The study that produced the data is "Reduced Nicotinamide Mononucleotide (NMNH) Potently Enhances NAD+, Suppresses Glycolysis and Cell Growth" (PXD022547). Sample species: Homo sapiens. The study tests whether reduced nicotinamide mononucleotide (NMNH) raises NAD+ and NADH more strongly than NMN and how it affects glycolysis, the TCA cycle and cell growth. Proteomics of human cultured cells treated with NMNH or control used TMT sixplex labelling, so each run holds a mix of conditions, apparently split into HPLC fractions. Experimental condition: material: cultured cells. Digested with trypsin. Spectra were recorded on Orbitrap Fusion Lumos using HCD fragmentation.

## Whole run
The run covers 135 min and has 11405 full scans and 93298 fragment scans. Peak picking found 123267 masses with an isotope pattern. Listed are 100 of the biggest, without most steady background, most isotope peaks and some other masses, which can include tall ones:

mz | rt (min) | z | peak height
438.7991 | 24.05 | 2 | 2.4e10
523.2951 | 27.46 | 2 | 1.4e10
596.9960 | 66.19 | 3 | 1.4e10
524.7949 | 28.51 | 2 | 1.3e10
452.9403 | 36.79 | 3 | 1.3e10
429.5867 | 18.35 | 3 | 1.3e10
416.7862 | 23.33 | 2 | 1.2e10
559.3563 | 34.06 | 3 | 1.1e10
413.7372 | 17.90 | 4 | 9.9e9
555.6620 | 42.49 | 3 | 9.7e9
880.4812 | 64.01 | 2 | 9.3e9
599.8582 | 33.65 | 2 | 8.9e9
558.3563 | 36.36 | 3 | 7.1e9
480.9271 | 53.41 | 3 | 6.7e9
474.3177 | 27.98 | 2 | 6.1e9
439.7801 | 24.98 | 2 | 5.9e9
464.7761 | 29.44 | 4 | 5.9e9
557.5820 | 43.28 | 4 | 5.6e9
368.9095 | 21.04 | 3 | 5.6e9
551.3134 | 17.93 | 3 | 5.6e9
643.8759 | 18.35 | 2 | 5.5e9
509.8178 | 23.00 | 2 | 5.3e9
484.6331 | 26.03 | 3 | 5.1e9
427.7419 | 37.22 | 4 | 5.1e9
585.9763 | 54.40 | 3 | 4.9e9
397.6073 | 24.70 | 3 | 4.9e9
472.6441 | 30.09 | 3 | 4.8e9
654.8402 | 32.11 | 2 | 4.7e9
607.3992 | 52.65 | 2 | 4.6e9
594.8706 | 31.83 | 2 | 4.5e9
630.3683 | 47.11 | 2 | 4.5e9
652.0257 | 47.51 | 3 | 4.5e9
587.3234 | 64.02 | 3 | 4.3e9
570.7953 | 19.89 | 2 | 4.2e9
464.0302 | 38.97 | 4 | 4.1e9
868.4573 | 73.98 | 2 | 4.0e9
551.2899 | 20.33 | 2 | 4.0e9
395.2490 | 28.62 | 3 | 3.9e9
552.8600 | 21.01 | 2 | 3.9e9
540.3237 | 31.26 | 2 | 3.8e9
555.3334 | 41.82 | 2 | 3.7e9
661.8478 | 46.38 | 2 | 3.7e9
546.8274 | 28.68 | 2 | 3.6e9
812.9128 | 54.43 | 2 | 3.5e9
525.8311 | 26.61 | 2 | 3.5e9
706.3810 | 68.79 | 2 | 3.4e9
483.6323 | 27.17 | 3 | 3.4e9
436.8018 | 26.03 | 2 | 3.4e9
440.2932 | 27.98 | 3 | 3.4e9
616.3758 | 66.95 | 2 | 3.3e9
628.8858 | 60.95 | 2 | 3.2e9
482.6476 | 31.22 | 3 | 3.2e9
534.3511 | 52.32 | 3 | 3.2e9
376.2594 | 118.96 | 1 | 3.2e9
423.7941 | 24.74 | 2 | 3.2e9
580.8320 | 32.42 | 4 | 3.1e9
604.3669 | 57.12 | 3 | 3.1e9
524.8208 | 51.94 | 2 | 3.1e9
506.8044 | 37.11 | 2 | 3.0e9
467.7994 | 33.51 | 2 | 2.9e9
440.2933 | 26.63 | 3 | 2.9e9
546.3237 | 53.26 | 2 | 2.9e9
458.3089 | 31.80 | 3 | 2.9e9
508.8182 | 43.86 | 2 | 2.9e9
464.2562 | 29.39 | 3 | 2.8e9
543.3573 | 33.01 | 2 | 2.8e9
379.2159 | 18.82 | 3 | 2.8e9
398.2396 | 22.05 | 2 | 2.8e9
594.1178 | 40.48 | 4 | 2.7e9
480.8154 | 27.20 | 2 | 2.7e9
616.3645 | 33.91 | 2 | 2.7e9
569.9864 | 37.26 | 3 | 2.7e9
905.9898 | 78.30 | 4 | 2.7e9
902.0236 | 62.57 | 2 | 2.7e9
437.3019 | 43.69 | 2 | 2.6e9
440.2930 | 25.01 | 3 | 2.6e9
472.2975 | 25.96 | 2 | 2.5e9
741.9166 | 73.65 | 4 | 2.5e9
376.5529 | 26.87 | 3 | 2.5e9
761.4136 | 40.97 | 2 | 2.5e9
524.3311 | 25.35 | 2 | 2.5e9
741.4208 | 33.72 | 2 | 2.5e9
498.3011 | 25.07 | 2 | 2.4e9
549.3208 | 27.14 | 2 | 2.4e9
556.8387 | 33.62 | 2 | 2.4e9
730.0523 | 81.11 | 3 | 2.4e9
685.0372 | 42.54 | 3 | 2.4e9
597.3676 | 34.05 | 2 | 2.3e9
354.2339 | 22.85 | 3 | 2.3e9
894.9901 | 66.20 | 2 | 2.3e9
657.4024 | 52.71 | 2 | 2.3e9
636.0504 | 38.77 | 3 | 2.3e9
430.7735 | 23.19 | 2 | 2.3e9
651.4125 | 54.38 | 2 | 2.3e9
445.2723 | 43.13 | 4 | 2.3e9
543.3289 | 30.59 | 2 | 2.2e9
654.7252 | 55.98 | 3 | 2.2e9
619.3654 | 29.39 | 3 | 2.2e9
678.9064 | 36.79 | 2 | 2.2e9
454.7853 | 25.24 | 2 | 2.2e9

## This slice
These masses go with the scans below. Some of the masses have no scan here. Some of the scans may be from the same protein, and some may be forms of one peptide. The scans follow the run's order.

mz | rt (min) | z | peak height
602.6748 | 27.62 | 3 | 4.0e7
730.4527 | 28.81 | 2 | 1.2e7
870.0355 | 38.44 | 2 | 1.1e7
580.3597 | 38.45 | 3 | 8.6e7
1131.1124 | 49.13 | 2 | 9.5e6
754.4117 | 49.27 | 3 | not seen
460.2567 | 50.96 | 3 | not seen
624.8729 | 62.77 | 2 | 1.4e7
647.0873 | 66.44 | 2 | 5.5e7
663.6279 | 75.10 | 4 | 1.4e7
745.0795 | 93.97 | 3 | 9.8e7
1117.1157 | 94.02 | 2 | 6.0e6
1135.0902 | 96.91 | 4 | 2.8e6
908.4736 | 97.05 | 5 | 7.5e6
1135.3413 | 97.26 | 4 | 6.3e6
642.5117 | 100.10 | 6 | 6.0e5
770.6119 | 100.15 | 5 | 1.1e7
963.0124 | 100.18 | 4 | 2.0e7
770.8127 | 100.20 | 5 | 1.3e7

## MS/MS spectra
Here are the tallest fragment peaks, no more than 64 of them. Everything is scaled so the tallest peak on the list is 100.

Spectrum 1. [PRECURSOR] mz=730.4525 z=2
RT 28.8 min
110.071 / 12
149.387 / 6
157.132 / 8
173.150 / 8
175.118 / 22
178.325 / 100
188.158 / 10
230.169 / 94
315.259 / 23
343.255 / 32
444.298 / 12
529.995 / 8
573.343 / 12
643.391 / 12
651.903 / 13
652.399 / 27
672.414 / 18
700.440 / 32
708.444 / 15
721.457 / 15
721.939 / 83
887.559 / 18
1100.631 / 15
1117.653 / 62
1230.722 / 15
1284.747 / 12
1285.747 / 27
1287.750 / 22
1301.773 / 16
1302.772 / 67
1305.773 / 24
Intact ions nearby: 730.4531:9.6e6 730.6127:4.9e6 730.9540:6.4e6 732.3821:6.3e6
Potential peptides: {"(tmt)-ITEVQQK(tmt)R": "95%"}
Labelled peaks: y1 = 175.118, whole tag = 230.169, a1 = 315.259, b1 = 343.255, b2 = 444.298, b3 = 573.343, b7^2 = 643.391, b4 = 672.414, precursor-H2O^2 = 721.457, precursor-NH3^2 = 721.939, y5 = 887.559, y7-NH3 = 1100.631, y7 = 1117.653

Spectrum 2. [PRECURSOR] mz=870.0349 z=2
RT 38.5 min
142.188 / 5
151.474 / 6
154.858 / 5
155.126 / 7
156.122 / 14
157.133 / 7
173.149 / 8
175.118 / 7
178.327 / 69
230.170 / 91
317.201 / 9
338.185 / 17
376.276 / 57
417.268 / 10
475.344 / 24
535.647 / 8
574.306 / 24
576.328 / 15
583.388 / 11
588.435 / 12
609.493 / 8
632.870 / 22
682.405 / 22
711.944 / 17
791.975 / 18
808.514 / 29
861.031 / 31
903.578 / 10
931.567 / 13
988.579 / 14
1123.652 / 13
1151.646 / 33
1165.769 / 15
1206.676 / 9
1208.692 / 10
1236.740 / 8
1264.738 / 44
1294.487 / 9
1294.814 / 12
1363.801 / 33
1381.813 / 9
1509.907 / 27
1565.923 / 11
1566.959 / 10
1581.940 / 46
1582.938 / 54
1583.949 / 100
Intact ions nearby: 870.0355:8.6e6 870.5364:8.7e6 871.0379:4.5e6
Potential peptides: {"(tmt)-SGAEK(tmt)GYLVK(tmt)": "99%"}
Labelled peaks: whole tag = 230.170, b1 = 317.201, y1 = 376.276, a3 = 417.268, y2 = 475.344, b4 = 574.306, b7^2 = 576.328, y6^2 = 583.388, y3 = 588.435, b8^2 = 632.870, b9^2 = 682.405, y9^2 = 711.944, y5 = 808.514, precursor-H2O^2 = 861.031, b5 = 931.567, b6 = 988.579, a7 = 1123.652, b7 = 1151.646, y6 = 1165.769, a8 = 1236.740, b8 = 1264.738, y7 = 1294.814, b9 = 1363.801

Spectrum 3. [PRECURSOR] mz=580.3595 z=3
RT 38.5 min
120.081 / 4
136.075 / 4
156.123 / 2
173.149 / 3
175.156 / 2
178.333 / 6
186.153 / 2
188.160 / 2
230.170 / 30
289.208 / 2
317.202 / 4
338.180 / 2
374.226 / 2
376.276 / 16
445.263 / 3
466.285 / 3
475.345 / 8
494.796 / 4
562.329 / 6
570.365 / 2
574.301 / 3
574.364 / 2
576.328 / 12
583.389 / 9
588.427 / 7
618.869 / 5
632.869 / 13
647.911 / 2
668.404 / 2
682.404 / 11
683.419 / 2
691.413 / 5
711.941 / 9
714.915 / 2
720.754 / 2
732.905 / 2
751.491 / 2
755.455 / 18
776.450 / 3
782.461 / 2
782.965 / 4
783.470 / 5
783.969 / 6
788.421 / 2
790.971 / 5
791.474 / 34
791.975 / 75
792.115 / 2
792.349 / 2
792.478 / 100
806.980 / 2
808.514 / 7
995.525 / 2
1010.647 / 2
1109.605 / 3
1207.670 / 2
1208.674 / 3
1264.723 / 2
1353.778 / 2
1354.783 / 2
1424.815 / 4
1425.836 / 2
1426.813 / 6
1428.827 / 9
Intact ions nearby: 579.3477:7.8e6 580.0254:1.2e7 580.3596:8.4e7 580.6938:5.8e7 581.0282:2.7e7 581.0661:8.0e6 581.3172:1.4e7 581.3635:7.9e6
The same neutral mass as scan 2, at another charge and at about the same time. The peaks in common include that scan's b8^2, b9^2, y1, y2, y3, y5, y6^2 and y9^2.
Potential peptides: {"(tmt)-SGAEK(tmt)GYLVK(tmt)": "99%"}
Labelled peaks: imm. Y = 136.075, whole tag = 230.170, a1 = 289.208, b1 = 317.202, b2 = 374.226, y1 = 376.276, b3 = 445.263, b5^2 = 466.285, y2 = 475.345, b6^2 = 494.796, b4 = 574.301, b7^2 = 576.328, y6^2 = 583.389, y3 = 588.427, b8^2 = 632.869, y7^2 = 647.911, b9^2 = 682.404, y9^2 = 711.941, y4 = 751.491, y5 = 808.514, b8 = 1264.723

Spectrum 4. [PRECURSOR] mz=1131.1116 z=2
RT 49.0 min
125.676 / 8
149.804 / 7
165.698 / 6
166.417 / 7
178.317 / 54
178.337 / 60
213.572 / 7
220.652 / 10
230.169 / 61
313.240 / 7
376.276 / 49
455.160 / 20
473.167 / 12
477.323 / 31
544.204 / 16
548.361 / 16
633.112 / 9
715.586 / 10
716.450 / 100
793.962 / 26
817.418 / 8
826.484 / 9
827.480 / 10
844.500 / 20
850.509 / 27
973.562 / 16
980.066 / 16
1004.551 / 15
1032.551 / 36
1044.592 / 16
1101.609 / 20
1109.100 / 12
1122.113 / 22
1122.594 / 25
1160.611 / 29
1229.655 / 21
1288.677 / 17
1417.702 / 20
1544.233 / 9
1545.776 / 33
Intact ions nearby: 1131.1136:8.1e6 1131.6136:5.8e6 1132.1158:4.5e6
Potential peptides: {"(ac)-METSALK(tmt)QQEQPAATK(tmt)": "99%"}
Labelled peaks: whole tag = 230.169, y1 = 376.276, b4-H2O = 473.167, y2 = 477.323, b5-H2O = 544.204, y3 = 548.361, y5 = 716.450, y10^2 = 793.962, y6-NH3 = 827.480, y6 = 844.500, y11^2 = 850.509, y14^2 = 980.066, b7 = 1032.551, y15^2 = 1044.592, y8 = 1101.609, precursor-H2O^2 = 1122.113, precursor-NH3^2 = 1122.594, b8 = 1160.611, y9 = 1229.655, b9 = 1288.677, b10 = 1417.702, b11 = 1545.776

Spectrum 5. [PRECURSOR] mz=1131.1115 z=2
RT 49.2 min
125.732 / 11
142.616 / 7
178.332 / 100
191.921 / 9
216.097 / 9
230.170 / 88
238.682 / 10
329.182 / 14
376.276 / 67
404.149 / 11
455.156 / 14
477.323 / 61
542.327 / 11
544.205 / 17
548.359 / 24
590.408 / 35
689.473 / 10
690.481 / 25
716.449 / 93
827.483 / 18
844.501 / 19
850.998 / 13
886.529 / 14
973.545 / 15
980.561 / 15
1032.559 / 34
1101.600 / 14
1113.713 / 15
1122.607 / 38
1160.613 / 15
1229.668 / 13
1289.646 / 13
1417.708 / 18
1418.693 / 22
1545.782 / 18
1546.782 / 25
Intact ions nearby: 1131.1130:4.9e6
Same precursor as scan 4 and at about the same time. The peaks in common include scan 4's b11, y1, y2, y3, y5, y6, y8 and y9.
Potential peptides: {"(ac)-METSALK(tmt)QQEQPAATK(tmt)": "99%"}
Labelled peaks: whole tag = 230.170, y1 = 376.276, b3 = 404.149, y2 = 477.323, b5-H2O = 544.205, y3 = 548.359, y5 = 716.449, y6-NH3 = 827.483, y6 = 844.501, y7 = 973.545, b7 = 1032.559, y8 = 1101.600, precursor-NH3^2 = 1122.607, b8 = 1160.613, y9 = 1229.668, b10 = 1417.708, b11 = 1545.782, b11 isotope = 1546.782

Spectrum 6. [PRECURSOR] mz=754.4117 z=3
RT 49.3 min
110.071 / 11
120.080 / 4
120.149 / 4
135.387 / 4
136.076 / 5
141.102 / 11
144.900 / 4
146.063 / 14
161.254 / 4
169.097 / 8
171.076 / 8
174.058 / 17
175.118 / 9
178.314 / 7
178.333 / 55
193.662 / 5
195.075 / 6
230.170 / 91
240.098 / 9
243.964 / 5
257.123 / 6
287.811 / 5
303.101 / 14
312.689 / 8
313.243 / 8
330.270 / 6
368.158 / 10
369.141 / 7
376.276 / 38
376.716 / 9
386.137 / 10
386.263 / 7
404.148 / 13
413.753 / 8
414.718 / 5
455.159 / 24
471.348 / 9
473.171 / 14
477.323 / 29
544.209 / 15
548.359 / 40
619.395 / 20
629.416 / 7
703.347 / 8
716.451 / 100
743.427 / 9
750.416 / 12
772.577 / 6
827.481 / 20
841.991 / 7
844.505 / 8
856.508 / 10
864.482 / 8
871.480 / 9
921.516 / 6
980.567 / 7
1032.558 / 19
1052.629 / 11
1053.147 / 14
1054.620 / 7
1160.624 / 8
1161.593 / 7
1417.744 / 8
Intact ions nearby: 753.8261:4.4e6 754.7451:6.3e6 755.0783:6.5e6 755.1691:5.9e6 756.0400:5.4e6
The same neutral mass as scan 4, in a different charge state and at about the same time. Recurring here: scan 4's b7, b8, y1, y2, y3, y5 and y6.
Potential peptides: {"(ac)-METSALK(tmt)QQEQPAATK(tmt)": "99%"}
Labelled peaks: internal-PA-CO = 141.102, a1 = 146.063, internal-PA = 169.097, b1 = 174.058, whole tag = 230.170, internal-QQ = 257.123, b2 = 303.101, y1 = 376.276, b3-H2O = 386.137, b3 = 404.148, y6-H2O^2 = 413.753, internal-LK(tmt) = 471.348, b4-H2O = 473.171, y2 = 477.323, b5-H2O = 544.209, y3 = 548.359, y4 = 619.395, internal-SALK(tmt) = 629.416, y5 = 716.451, internal-K(tmt)QQE = 743.427, y6-NH3 = 827.481, y11-NH3^2 = 841.991, y6 = 844.505, b7 = 1032.558, b8 = 1160.624

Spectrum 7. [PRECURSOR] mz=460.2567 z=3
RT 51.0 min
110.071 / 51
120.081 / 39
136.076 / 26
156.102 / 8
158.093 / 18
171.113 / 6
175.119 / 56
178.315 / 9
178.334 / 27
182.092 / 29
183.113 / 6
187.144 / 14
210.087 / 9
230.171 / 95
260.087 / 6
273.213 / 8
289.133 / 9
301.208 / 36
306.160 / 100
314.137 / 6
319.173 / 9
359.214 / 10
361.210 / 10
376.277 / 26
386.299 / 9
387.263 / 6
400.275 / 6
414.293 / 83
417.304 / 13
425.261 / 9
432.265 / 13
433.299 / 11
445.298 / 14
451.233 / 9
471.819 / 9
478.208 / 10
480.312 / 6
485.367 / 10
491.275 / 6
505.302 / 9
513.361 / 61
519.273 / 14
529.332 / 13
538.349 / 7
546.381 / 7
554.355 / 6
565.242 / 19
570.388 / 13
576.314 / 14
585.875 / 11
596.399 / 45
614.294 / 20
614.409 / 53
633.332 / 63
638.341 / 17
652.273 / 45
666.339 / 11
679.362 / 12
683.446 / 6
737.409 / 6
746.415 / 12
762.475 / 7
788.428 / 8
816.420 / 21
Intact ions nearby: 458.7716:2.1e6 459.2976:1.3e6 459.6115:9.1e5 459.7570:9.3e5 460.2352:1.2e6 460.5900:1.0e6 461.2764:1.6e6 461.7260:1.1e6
Potential peptides: {"(tmt)-ALVTLSSGDMR": "99%"}
Labelled peaks: y1-NH3 = 158.093, y1 = 175.119, whole tag = 230.171, internal-SGD = 260.087, a1 = 273.213, y2-NH3 = 289.133, b1 = 301.208, y2 = 306.160, a2 = 386.299, b2 = 414.293, y4 = 478.208, a3 = 485.367, b3 = 513.361, y5 = 565.242, b4-H2O = 596.399, b4 = 614.409, y6 = 652.273

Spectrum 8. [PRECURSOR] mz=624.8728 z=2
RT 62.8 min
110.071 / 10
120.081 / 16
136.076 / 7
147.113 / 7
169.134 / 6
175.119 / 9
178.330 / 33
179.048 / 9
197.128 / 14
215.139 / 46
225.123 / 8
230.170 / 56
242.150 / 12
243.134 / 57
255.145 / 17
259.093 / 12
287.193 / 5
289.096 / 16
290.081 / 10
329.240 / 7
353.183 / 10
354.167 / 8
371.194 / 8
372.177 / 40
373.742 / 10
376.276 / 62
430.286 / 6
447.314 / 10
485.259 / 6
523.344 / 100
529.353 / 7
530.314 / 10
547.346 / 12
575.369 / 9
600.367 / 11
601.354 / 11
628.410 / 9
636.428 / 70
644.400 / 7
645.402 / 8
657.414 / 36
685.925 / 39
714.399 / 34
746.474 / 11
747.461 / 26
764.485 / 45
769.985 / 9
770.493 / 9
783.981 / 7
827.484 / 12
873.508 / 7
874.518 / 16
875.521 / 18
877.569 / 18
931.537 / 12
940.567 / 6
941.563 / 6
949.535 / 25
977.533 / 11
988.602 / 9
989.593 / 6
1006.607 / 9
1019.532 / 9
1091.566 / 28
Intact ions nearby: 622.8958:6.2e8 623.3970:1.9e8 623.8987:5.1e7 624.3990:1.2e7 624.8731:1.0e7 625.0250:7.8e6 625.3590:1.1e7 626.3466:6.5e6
Potential peptides: {"LEELQLFK(tmt)": "50%", "LEELQIFK(tmt)": "50%"}
Mass alone cannot separate the I and L versions.
Labelled peaks for the first candidate: imm. F = 120.081, a2 = 215.139, b2-H2O = 225.123, whole tag = 230.170, internal-LQ = 242.150, b2 = 243.134, internal-EE = 259.093, internal-ELQ-H2O = 353.183, b3-H2O = 354.167, internal-ELQ = 371.194, b3 = 372.177, y1 = 376.276, b4 = 485.259, y2 = 523.344, y3 = 636.428, y4-H2O = 746.474, y4-NH3 = 747.461, y4 = 764.485, y5 = 877.569, y6-H2O = 988.602, y6-NH3 = 989.593, y6 = 1006.607

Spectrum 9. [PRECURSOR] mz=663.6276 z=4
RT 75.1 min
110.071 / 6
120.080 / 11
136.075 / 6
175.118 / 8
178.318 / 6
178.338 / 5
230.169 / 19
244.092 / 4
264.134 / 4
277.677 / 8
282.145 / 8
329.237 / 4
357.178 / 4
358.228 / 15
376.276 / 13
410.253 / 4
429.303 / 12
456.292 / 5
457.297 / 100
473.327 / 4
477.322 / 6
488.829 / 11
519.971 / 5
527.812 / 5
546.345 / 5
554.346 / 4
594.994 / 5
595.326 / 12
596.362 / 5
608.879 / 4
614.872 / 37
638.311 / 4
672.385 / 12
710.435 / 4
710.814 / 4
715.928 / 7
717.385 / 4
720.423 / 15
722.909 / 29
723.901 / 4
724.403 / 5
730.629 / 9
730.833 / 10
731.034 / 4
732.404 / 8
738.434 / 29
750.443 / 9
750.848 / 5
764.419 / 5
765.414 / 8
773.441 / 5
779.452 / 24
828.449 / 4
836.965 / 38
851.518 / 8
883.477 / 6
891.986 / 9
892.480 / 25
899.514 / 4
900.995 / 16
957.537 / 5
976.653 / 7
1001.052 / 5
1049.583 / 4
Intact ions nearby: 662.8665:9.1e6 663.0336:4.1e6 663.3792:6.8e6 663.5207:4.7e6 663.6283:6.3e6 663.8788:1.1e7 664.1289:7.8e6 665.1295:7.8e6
Potential peptides: {"(tmt)-GAVPPSIQDLTDHDLFAIK(tmt)R": "99%"}
Labelled peaks: imm. H = 110.071, imm. F = 120.080, y1 = 175.118, whole tag = 230.169, internal-QD = 244.092, internal-PPS-H2O = 264.134, internal-PPS = 282.145, internal-IQD = 357.178, b2 = 358.228, y8^3 = 410.253, a3 = 429.303, b3 = 457.297, y6^2 = 488.829, y11^3 = 519.971, y7^2 = 546.345, b4 = 554.346, y8^2 = 614.872, internal-PPSIQD = 638.311, y9^2 = 672.385, a6 = 710.435, b6-H2O = 720.423, y10^2 = 722.909, y17^3 = 732.404, b6 = 738.434, y11^2 = 779.452, y12-NH3^2 = 828.449, y12^2 = 836.965, b7 = 851.518, y13-H2O^2 = 891.986, y13-NH3^2 = 892.480, y13^2 = 900.995, y14^2 = 957.537, y6 = 976.653, y15^2 = 1001.052, y16^2 = 1049.583

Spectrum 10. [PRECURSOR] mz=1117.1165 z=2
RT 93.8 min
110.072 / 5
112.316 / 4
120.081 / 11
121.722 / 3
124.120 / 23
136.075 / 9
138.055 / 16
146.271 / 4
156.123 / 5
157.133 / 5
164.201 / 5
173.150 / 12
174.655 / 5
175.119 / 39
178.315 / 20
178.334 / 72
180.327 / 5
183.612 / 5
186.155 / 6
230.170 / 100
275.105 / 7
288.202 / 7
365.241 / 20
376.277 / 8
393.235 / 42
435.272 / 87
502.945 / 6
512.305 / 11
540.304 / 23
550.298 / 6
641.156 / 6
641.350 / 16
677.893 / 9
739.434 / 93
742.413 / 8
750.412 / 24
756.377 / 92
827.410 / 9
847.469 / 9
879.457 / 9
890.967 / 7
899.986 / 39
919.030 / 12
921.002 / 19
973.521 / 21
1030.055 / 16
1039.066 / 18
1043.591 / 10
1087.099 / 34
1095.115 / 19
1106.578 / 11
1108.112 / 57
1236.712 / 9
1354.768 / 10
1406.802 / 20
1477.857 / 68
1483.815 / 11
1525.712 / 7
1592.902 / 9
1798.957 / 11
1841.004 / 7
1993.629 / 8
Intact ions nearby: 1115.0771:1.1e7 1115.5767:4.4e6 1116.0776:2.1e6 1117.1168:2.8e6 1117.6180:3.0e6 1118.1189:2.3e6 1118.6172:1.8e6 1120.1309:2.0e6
Potential peptides: {"(tmt)-YFTDAGLK(tmt)ELSDFLR": "99%"}
Labelled peaks: imm. F = 120.081, imm. Y = 136.075, y1 = 175.119, whole tag = 230.170, y2 = 288.202, a1 = 365.241, b1 = 393.235, y3 = 435.272, a2 = 512.305, b2 = 540.304, y4 = 550.298, b3 = 641.350, b8^2 = 677.893, y11^2 = 739.434, b9^2 = 742.413, y6 = 750.412, b4 = 756.377, b5 = 827.410, y13^2 = 847.469, y7 = 879.457, b12-H2O^2 = 890.967, b12^2 = 899.986, y14^2 = 921.002, b13^2 = 973.521, b14^2 = 1030.055, precursor-H2O^2 = 1108.112, y8 = 1236.712, b8 = 1354.768, y10 = 1406.802, y11 = 1477.857, b9 = 1483.815, y12 = 1592.902, b12 = 1798.957, y14 = 1841.004

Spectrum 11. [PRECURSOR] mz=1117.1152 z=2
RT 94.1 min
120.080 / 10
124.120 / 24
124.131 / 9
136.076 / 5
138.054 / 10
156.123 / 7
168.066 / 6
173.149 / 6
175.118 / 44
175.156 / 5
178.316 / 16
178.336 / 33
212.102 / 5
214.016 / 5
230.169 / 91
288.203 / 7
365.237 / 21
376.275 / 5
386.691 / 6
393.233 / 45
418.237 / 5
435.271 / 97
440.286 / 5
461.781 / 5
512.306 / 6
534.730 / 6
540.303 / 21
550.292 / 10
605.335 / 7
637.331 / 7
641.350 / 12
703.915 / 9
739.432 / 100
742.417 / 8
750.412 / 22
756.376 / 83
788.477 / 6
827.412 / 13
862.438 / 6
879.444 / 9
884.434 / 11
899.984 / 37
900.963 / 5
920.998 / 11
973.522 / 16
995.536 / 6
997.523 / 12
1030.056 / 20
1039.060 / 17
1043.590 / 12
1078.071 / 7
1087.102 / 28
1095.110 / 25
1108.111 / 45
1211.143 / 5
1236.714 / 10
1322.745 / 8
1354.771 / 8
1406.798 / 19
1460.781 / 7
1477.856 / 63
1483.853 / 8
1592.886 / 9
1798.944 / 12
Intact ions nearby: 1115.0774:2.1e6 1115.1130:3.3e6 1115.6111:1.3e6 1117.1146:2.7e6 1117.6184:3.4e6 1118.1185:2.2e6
Same precursor as scan 10 and at about the same time. The peaks in common include that scan's y6, y7, y8, y10, y11, y11^2, y12 and y14^2.
Potential peptides: {"(tmt)-YFTDAGLK(tmt)ELSDFLR": "99%"}
Labelled peaks: imm. F = 120.080, imm. Y = 136.076, y1 = 175.118, whole tag = 230.169, y2 = 288.203, a1 = 365.237, b1 = 393.233, y3-NH3 = 418.237, y3 = 435.271, a2 = 512.306, b2 = 540.303, y4 = 550.292, y5 = 637.331, b3 = 641.350, y10^2 = 703.915, y11^2 = 739.432, b9^2 = 742.417, y6 = 750.412, b4 = 756.376, b5 = 827.412, y7-NH3 = 862.438, y7 = 879.444, b6 = 884.434, b12^2 = 899.984, y14^2 = 920.998, b13^2 = 973.522, b7 = 997.523, b14^2 = 1030.056, precursor-H2O^2 = 1108.111, y8 = 1236.714, b8 = 1354.771, y10 = 1406.798, y11 = 1477.856, y12 = 1592.886, b12 = 1798.944

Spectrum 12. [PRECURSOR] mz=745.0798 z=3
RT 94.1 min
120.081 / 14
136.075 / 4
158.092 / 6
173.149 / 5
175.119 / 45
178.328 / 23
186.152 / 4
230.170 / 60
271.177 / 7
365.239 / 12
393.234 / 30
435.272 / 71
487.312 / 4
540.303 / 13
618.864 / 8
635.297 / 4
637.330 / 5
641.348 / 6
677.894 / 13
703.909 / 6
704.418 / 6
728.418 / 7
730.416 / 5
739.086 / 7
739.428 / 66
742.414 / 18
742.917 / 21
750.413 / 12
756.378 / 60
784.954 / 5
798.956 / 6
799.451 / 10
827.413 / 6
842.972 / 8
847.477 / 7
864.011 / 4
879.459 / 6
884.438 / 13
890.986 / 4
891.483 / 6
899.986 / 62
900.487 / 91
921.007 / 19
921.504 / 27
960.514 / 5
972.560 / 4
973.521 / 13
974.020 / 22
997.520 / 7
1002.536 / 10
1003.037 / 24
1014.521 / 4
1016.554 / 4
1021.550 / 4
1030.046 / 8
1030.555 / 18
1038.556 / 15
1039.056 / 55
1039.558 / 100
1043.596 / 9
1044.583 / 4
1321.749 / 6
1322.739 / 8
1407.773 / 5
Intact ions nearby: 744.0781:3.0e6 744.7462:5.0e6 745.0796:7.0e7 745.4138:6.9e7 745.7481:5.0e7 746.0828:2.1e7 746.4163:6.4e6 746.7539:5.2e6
Same neutral mass as scan 10, in a different charge state and at about the same time. Recurring here: that scan's b13^2, y1, y3, y6, y7, y11^2, y13^2 and y14^2.
Potential peptides: {"(tmt)-YFTDAGLK(tmt)ELSDFLR": "99%"}
Labelled peaks: imm. F = 120.081, imm. Y = 136.075, y1-NH3 = 158.092, y1 = 175.119, whole tag = 230.170, y2-NH3 = 271.177, a1 = 365.239, b1 = 393.234, y3 = 435.272, internal-K(tmt)E = 487.312, b2 = 540.303, y8^2 = 618.864, y5 = 637.330, b3 = 641.348, b8^2 = 677.894, y10^2 = 703.909, y11^2 = 739.428, b9^2 = 742.414, b9^2 isotope = 742.917, y6 = 750.413, b4 = 756.378, b10^2 = 798.956, b10^2 isotope = 799.451, b5 = 827.413, y13^2 = 847.477, y7 = 879.459, b6 = 884.438, b12-H2O^2 = 890.986, b12-H2O^2 isotope = 891.483, b12^2 = 899.986, b12^2 isotope = 900.487, y14^2 = 921.007, y14^2 isotope = 921.504, b13^2 = 973.521, b13^2 isotope = 974.020, b7 = 997.520, b14-NH3^2 = 1021.550

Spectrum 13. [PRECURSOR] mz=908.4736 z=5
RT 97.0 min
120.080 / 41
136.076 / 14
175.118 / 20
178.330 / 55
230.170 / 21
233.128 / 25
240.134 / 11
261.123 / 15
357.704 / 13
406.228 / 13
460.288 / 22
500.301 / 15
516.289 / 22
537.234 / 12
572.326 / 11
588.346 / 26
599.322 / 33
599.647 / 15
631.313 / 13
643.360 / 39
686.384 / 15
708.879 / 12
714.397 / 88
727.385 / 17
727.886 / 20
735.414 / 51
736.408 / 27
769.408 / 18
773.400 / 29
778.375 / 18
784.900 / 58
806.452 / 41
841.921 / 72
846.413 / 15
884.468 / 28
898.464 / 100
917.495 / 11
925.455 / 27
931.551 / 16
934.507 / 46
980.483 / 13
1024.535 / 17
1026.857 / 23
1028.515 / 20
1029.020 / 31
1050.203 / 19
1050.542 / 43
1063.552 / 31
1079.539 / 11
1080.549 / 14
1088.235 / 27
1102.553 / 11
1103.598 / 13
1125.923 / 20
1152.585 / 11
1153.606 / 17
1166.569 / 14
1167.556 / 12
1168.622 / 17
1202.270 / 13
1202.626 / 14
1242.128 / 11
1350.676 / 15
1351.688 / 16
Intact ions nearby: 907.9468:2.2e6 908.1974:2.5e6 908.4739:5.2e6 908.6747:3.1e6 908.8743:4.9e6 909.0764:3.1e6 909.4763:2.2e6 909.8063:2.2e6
Potential peptides: {"(tmt)-AQAWC(cam)YSK(tmt)N(deam)NIPYFETSAK(tmt)EAINVEQAFQTIAR isolated at M+1": "85%", "something else": "15%"}
Labelled peaks: imm. F = 120.080, imm. Y = 136.076, y1 = 175.118, whole tag = 230.170, internal-PY-CO = 233.128, internal-PY = 261.123, y4 = 460.288, b3 = 500.301, internal-PYFE = 537.234, y5 = 588.346, b4 = 686.384, b8^2 = 727.385, b8^2 isotope = 727.886, y6 = 735.414, b9^2 = 784.900, y7 = 806.452, b10^2 = 841.921, b5 = 846.413, b11^2 = 898.464, y8 = 934.507, b13^2 = 1028.515, b13^2 isotope = 1029.020, b21^3 = 1050.203, b21^3 isotope = 1050.542, y9 = 1063.552, y18^2 = 1103.598, b23^3 = 1125.923, b15^2 = 1166.569

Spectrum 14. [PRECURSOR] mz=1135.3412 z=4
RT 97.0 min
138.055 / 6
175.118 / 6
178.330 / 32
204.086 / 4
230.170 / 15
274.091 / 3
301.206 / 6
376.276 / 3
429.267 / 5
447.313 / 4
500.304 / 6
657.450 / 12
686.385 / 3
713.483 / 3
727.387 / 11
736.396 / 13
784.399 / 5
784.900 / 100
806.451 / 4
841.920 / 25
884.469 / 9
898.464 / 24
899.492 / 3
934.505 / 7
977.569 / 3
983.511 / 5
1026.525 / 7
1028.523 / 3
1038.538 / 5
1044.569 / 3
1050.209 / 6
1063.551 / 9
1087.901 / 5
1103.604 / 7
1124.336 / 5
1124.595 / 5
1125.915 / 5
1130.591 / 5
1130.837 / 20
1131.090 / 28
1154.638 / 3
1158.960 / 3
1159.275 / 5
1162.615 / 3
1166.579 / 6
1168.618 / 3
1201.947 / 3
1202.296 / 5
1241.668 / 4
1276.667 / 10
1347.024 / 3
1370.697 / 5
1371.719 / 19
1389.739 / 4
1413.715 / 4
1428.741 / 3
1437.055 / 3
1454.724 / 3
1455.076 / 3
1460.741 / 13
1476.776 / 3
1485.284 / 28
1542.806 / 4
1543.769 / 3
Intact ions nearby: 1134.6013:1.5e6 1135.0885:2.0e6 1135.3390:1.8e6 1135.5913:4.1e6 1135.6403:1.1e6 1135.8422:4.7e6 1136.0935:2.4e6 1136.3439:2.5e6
Potential peptides: {"(tmt)-AQAWC(cam)YSK(tmt)N(deam)NIPYFETSAK(tmt)EAINVEQAFQTIAR isolated at M+1": "85%", "something else": "15%"}
Labelled peaks: y1 = 175.118, whole tag = 230.170, b1 = 301.206, b2 = 429.267, b3 = 500.304, b4 = 686.385, b8^2 = 727.387, b9^2 = 784.900, y7 = 806.451, b10^2 = 841.920, b11^2 = 898.464, y8 = 934.505, b19^3 = 983.511, b20^3 = 1026.525, b13^2 = 1028.523, y17-NH3^2 = 1044.569, b21^3 = 1050.209, y9 = 1063.551, b22^3 = 1087.901, y18^2 = 1103.604, b23^3 = 1125.915, precursor-H2O^4 = 1130.591, precursor-NH3^4 = 1130.837, precursor-NH3^4 isotope = 1131.090, y10 = 1162.615, b15^2 = 1166.579, b25^3 = 1201.947, y20^2 = 1241.668, y11 = 1276.667, y22^2 = 1371.719, y12 = 1389.739, b32^3 = 1455.076, y24-NH3^2 = 1476.776, y24^2 = 1485.284, y25^2 = 1542.806

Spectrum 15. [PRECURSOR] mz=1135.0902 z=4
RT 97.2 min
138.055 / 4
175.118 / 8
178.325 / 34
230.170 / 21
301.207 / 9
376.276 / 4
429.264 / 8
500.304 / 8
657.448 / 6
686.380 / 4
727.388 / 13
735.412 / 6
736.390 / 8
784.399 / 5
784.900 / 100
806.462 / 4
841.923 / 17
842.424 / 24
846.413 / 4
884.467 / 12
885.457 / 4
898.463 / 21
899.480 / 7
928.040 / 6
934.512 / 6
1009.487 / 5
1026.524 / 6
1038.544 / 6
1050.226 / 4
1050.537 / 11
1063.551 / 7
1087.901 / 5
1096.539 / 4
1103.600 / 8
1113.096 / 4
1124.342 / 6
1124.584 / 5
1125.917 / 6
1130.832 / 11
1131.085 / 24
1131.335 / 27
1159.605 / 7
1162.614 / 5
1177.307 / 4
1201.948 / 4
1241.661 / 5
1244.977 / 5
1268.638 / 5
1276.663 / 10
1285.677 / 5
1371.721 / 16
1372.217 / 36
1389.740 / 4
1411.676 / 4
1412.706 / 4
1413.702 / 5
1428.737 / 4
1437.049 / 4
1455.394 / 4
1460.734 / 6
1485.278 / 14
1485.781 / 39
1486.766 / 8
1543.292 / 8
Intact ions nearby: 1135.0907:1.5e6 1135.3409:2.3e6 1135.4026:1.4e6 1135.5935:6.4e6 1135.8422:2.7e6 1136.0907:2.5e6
Potential peptides: {"(tmt)-AQAWC(cam)YSK(tmt)N(deam)NIPYFETSAK(tmt)EAINVEQAFQTIAR": "95%"}
Labelled peaks: y1 = 175.118, whole tag = 230.170, b1 = 301.207, b2 = 429.264, b3 = 500.304, b4 = 686.380, b8^2 = 727.388, y6 = 735.412, b9^2 = 784.900, y7 = 806.462, b10^2 = 841.923, b10^2 isotope = 842.424, b5 = 846.413, b11^2 = 898.463, y8 = 934.512, b6 = 1009.487, b20^3 = 1026.524, y9 = 1063.551, b22^3 = 1087.901, y18^2 = 1103.600, b23^3 = 1125.917, precursor-NH3^4 = 1130.832, precursor-NH3^4 isotope = 1131.085, precursor-NH3^4 2nd isotope = 1131.335, y19-NH3^2 = 1159.605, y10 = 1162.614, b25^3 = 1201.948, y20^2 = 1241.661, y11 = 1276.663, y22^2 = 1371.721, y22^2 isotope = 1372.217, y12 = 1389.740, y24^2 = 1485.278, y24^2 isotope = 1485.781

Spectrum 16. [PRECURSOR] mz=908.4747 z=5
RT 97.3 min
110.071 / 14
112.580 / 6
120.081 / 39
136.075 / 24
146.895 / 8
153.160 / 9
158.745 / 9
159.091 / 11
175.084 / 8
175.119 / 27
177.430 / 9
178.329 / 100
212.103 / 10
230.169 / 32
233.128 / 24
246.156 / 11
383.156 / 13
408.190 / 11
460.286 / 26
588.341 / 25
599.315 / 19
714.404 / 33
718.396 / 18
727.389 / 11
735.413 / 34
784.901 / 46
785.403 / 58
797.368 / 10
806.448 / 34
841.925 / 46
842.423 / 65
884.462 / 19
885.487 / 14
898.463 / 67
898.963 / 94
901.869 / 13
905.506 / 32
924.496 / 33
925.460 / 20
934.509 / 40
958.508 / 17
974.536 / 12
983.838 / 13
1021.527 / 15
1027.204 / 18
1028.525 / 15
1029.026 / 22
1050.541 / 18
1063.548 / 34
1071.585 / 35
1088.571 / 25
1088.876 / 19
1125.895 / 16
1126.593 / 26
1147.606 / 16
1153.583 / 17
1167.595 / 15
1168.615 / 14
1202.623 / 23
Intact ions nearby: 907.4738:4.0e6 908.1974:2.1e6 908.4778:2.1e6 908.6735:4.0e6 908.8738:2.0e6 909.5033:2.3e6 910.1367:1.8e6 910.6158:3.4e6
Potential peptides: {"(tmt)-AQAWC(cam)YSK(tmt)N(deam)NIPYFETSAK(tmt)EAINVEQAFQTIAR isolated at M+1": "80%", "(tmt)-AQAWC(cam)YSK(tmt)NN(deam)IPYFETSAK(tmt)EAINVEQAFQTIAR isolated at M+1": "5%", "something else": "15%"}
Labelled peaks for the first candidate: imm. F = 120.081, imm. Y = 136.075, imm. W = 159.091, y1 = 175.119, whole tag = 230.169, y2 = 246.156, internal-PYF = 408.190, y4 = 460.286, y5 = 588.341, y6-NH3 = 718.396, b8^2 = 727.389, y6 = 735.413, b9^2 = 784.901, b9^2 isotope = 785.403, y7 = 806.448, b10^2 = 841.925, b10^2 isotope = 842.423, b11^2 = 898.463, b11^2 isotope = 898.963, y8 = 934.509, b13^2 = 1028.525, b13^2 isotope = 1029.026, y9 = 1063.548, b23^3 = 1125.895

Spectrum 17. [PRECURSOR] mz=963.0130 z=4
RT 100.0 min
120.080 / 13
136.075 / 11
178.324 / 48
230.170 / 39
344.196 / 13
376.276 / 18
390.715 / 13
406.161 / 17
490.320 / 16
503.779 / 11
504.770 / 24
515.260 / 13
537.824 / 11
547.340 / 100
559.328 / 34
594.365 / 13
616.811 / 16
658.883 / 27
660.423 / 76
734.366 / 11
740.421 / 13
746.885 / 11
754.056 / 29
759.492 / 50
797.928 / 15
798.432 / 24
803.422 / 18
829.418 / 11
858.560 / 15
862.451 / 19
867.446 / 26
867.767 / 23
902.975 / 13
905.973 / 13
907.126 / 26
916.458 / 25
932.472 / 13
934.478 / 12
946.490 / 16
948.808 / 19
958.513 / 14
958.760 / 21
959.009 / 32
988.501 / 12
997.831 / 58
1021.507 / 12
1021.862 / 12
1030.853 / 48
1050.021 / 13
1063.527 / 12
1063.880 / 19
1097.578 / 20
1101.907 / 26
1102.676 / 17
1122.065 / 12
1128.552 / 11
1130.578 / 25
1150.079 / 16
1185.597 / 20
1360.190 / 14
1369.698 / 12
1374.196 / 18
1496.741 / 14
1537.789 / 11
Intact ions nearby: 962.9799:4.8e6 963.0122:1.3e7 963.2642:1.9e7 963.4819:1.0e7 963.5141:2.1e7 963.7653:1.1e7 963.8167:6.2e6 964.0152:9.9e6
Potential peptides: {"(tmt)-TLDSWRDEFLIQASPRDPENFPFVVLGNK(tmt)": "99%"}
Labelled peaks: imm. F = 120.080, whole tag = 230.170, internal-PFV = 344.196, y1 = 376.276, y2 = 490.320, y3 = 547.340, b3 = 559.328, b8^2 = 616.811, y4 = 660.423, b10^2 = 746.885, b17^3 = 754.056, y5 = 759.492, b11^2 = 803.422, b19^3 = 829.418, y6 = 858.560, b13^2 = 902.975, b21^3 = 916.458, b14^2 = 946.490, b22^3 = 948.808, precursor-H2O^4 = 958.513, precursor-NH3^4 = 958.760, precursor-NH3^4 isotope = 959.009, b23^3 = 997.831, b24^3 = 1030.853, b25^3 = 1063.880, y26^3 = 1097.578, y8 = 1102.676, b17-NH3^2 = 1122.065, b17^2 = 1130.578, b21^2 = 1374.196

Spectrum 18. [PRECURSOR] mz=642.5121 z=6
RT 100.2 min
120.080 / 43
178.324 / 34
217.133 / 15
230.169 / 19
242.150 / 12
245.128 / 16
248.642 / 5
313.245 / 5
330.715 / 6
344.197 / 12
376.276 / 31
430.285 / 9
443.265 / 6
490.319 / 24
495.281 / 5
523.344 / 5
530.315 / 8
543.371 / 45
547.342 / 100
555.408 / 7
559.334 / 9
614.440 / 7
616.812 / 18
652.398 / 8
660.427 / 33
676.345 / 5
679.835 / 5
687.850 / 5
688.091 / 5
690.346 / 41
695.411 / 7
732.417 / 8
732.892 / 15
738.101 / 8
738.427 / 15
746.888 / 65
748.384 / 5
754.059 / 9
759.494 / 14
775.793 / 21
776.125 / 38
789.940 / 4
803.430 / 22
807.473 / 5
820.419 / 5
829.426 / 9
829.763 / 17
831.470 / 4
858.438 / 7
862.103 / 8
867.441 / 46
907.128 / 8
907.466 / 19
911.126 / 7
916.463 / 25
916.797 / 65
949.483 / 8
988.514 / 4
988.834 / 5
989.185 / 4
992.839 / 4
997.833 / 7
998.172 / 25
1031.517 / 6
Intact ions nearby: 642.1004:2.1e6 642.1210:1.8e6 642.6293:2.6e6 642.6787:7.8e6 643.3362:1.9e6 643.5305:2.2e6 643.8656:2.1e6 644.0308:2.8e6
Potential peptides: {"(tmt)-TLDSWRDEFLIQASPRDPENFPFVVLGNK(tmt) isolated at M+1": "98%"}
Labelled peaks: imm. F = 120.080, internal-FP-CO = 217.133, whole tag = 230.169, internal-IQ = 242.150, internal-FP = 245.128, y4^2 = 330.715, internal-PFV = 344.197, y1 = 376.276, internal-PFVV = 443.265, y2 = 490.319, y3-NH3 = 530.315, y3 = 547.342, b3 = 559.334, b8^2 = 616.812, y4 = 660.427, b9^2 = 690.346, b10^2 = 746.888, b17^3 = 754.059, y5 = 759.494, b11^2 = 803.430, b19^3 = 829.426, b19^3 isotope = 829.763, b21^3 = 916.463, b21^3 isotope = 916.797, b23^3 = 997.833, b23^3 isotope = 998.172

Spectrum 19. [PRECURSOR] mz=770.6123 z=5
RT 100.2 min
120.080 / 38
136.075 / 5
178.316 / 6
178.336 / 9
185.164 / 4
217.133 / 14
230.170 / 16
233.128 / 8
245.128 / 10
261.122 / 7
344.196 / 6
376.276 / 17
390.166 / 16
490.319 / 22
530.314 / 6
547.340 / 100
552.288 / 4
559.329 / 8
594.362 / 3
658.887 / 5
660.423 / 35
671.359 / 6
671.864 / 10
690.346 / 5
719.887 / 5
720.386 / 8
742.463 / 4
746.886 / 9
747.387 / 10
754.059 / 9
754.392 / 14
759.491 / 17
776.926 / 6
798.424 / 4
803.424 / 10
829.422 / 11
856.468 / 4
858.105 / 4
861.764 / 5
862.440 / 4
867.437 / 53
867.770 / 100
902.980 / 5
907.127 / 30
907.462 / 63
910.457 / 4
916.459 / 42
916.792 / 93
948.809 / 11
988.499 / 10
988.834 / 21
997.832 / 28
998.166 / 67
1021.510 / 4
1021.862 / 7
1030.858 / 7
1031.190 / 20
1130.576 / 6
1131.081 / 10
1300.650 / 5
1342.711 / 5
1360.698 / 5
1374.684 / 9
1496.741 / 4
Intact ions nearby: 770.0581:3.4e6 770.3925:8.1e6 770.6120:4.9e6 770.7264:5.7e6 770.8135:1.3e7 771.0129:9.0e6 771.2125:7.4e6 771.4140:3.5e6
The same neutral mass as scan 17, at another charge and at about the same time. Recurring here: that scan's b22^3, b23^3, b24^3, y1, y2, y3, y4 and y5.
Potential peptides: {"(tmt)-TLDSWRDEFLIQASPRDPENFPFVVLGNK(tmt)": "99%"}
Labelled peaks: imm. F = 120.080, internal-FP-CO = 217.133, whole tag = 230.170, internal-FP = 245.128, internal-PFV = 344.196, y1 = 376.276, y2 = 490.319, y3-NH3 = 530.314, y3 = 547.340, b7^2 = 552.288, b3 = 559.329, y4 = 660.423, b9^2 = 690.346, y5-NH3 = 742.463, b10^2 = 746.886, b10^2 isotope = 747.387, b17^3 = 754.059, b17^3 isotope = 754.392, y5 = 759.491, b11^2 = 803.424, b19^3 = 829.422, b20^3 = 867.437, b20^3 isotope = 867.770, b13^2 = 902.980, b21^3 = 916.459, b21^3 isotope = 916.792, b22^3 = 948.809, b23^3 = 997.832, b23^3 isotope = 998.166, b24^3 = 1030.858, b24^3 isotope = 1031.190, b17^2 = 1130.576, b17^2 isotope = 1131.081, b20^2 = 1300.650

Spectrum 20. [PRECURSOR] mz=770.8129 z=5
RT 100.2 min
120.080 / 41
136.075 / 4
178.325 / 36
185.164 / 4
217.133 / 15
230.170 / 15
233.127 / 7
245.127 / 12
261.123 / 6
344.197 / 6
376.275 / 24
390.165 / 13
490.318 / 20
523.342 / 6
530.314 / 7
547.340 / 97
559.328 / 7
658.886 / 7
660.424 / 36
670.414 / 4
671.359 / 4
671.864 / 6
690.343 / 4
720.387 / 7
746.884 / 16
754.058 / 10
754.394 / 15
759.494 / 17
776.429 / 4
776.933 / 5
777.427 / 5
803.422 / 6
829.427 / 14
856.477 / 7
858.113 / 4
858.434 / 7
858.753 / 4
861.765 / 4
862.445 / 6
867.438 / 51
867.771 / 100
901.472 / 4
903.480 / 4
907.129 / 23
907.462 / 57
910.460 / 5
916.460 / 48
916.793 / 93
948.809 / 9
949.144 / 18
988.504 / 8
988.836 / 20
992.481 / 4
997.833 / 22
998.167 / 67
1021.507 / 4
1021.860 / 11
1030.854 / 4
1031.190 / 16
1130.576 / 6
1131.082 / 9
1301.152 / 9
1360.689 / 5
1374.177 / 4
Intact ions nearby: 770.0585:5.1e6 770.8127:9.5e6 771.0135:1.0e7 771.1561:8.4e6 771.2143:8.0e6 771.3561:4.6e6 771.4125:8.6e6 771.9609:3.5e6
Potential peptides: {"(tmt)-TLDSWRDEFLIQASPRDPENFPFVVLGNK(tmt) isolated at M+1": "98%"}
Labelled peaks: imm. F = 120.080, internal-FP-CO = 217.133, whole tag = 230.170, internal-FP = 245.127, internal-PFV = 344.197, y1 = 376.275, y2 = 490.318, y3-NH3 = 530.314, y3 = 547.340, b3 = 559.328, y4 = 660.424, b9^2 = 690.343, b10^2 = 746.884, b17^3 = 754.058, b17^3 isotope = 754.394, y5 = 759.494, b11^2 = 803.422, b19^3 = 829.427, b20^3 = 867.438, b20^3 isotope = 867.771, b21^3 = 916.460, b21^3 isotope = 916.793, b22^3 = 948.809, b22^3 isotope = 949.144, b23^3 = 997.833, b23^3 isotope = 998.167, b24^3 = 1030.854, b24^3 isotope = 1031.190, b17^2 = 1130.576, b17^2 isotope = 1131.082, b21^2 = 1374.177

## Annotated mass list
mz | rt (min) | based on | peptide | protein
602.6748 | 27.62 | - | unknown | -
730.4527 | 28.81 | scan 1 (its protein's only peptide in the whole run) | (tmt)-ITEVQQK(tmt)R | EXOSC2 (rests on one peptide)
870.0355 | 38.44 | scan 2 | (tmt)-SGAEK(tmt)GYLVK(tmt) | PUS7
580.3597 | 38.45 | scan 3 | (tmt)-SGAEK(tmt)GYLVK(tmt) | PUS7
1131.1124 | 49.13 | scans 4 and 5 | (ac)-METSALK(tmt)QQEQPAATK(tmt) | RFC5
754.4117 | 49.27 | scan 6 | (ac)-METSALK(tmt)QQEQPAATK(tmt) | RFC5
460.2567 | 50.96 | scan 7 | (tmt)-ALVTLSSGDMR | RFC5
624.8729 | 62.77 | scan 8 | LEELQLFK(tmt) (I or L uncertain) | PUS7 (or a close relative)
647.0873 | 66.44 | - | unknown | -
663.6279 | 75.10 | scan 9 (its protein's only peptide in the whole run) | (tmt)-GAVPPSIQDLTDHDLFAIK(tmt)R | SCAF1 (rests on one peptide)
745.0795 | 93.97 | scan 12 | (tmt)-YFTDAGLK(tmt)ELSDFLR | BZW2
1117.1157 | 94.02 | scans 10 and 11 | (tmt)-YFTDAGLK(tmt)ELSDFLR | BZW2
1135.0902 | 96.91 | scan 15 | (tmt)-AQAWC(cam)YSK(tmt)N(deam)NIPYFETSAK(tmt)EAINVEQAFQTIAR | RAB7A
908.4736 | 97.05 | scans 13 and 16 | (tmt)-AQAWC(cam)YSK(tmt)N(deam)NIPYFETSAK(tmt)EAINVEQAFQTIAR isolated at M+1 | RAB7A
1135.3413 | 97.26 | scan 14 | (tmt)-AQAWC(cam)YSK(tmt)N(deam)NIPYFETSAK(tmt)EAINVEQAFQTIAR isolated at M+1 | RAB7A
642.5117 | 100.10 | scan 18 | (tmt)-TLDSWRDEFLIQASPRDPENFPFVVLGNK(tmt) isolated at M+1 | RAB7A
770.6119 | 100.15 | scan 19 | (tmt)-TLDSWRDEFLIQASPRDPENFPFVVLGNK(tmt) | RAB7A
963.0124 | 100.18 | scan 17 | (tmt)-TLDSWRDEFLIQASPRDPENFPFVVLGNK(tmt) | RAB7A
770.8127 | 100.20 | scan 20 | (tmt)-TLDSWRDEFLIQASPRDPENFPFVVLGNK(tmt) isolated at M+1 | RAB7A

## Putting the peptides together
- Scans 2, 3 and 8: 2 peptides of Pseudouridylate synthase 7 homolog (PUS7, Q96PZ0). These scans cover residues 179-186 and 411-420 of its 661 residues. 1 of the peptides could also come from a close relative.
- Scans 4, 5, 6 and 7: 2 peptides of Replication factor C subunit 5 (RFC5, P40937). These scans cover residues 1-16 and 204-214 of its 340 residues.
- Scans 13, 14, 15, 16, 17, 18, 19 and 20: 2 peptides of Ras-related protein Rab-7a (RAB7A, P51149). These scans cover residues 98-126 and 139-171 of its 207 residues.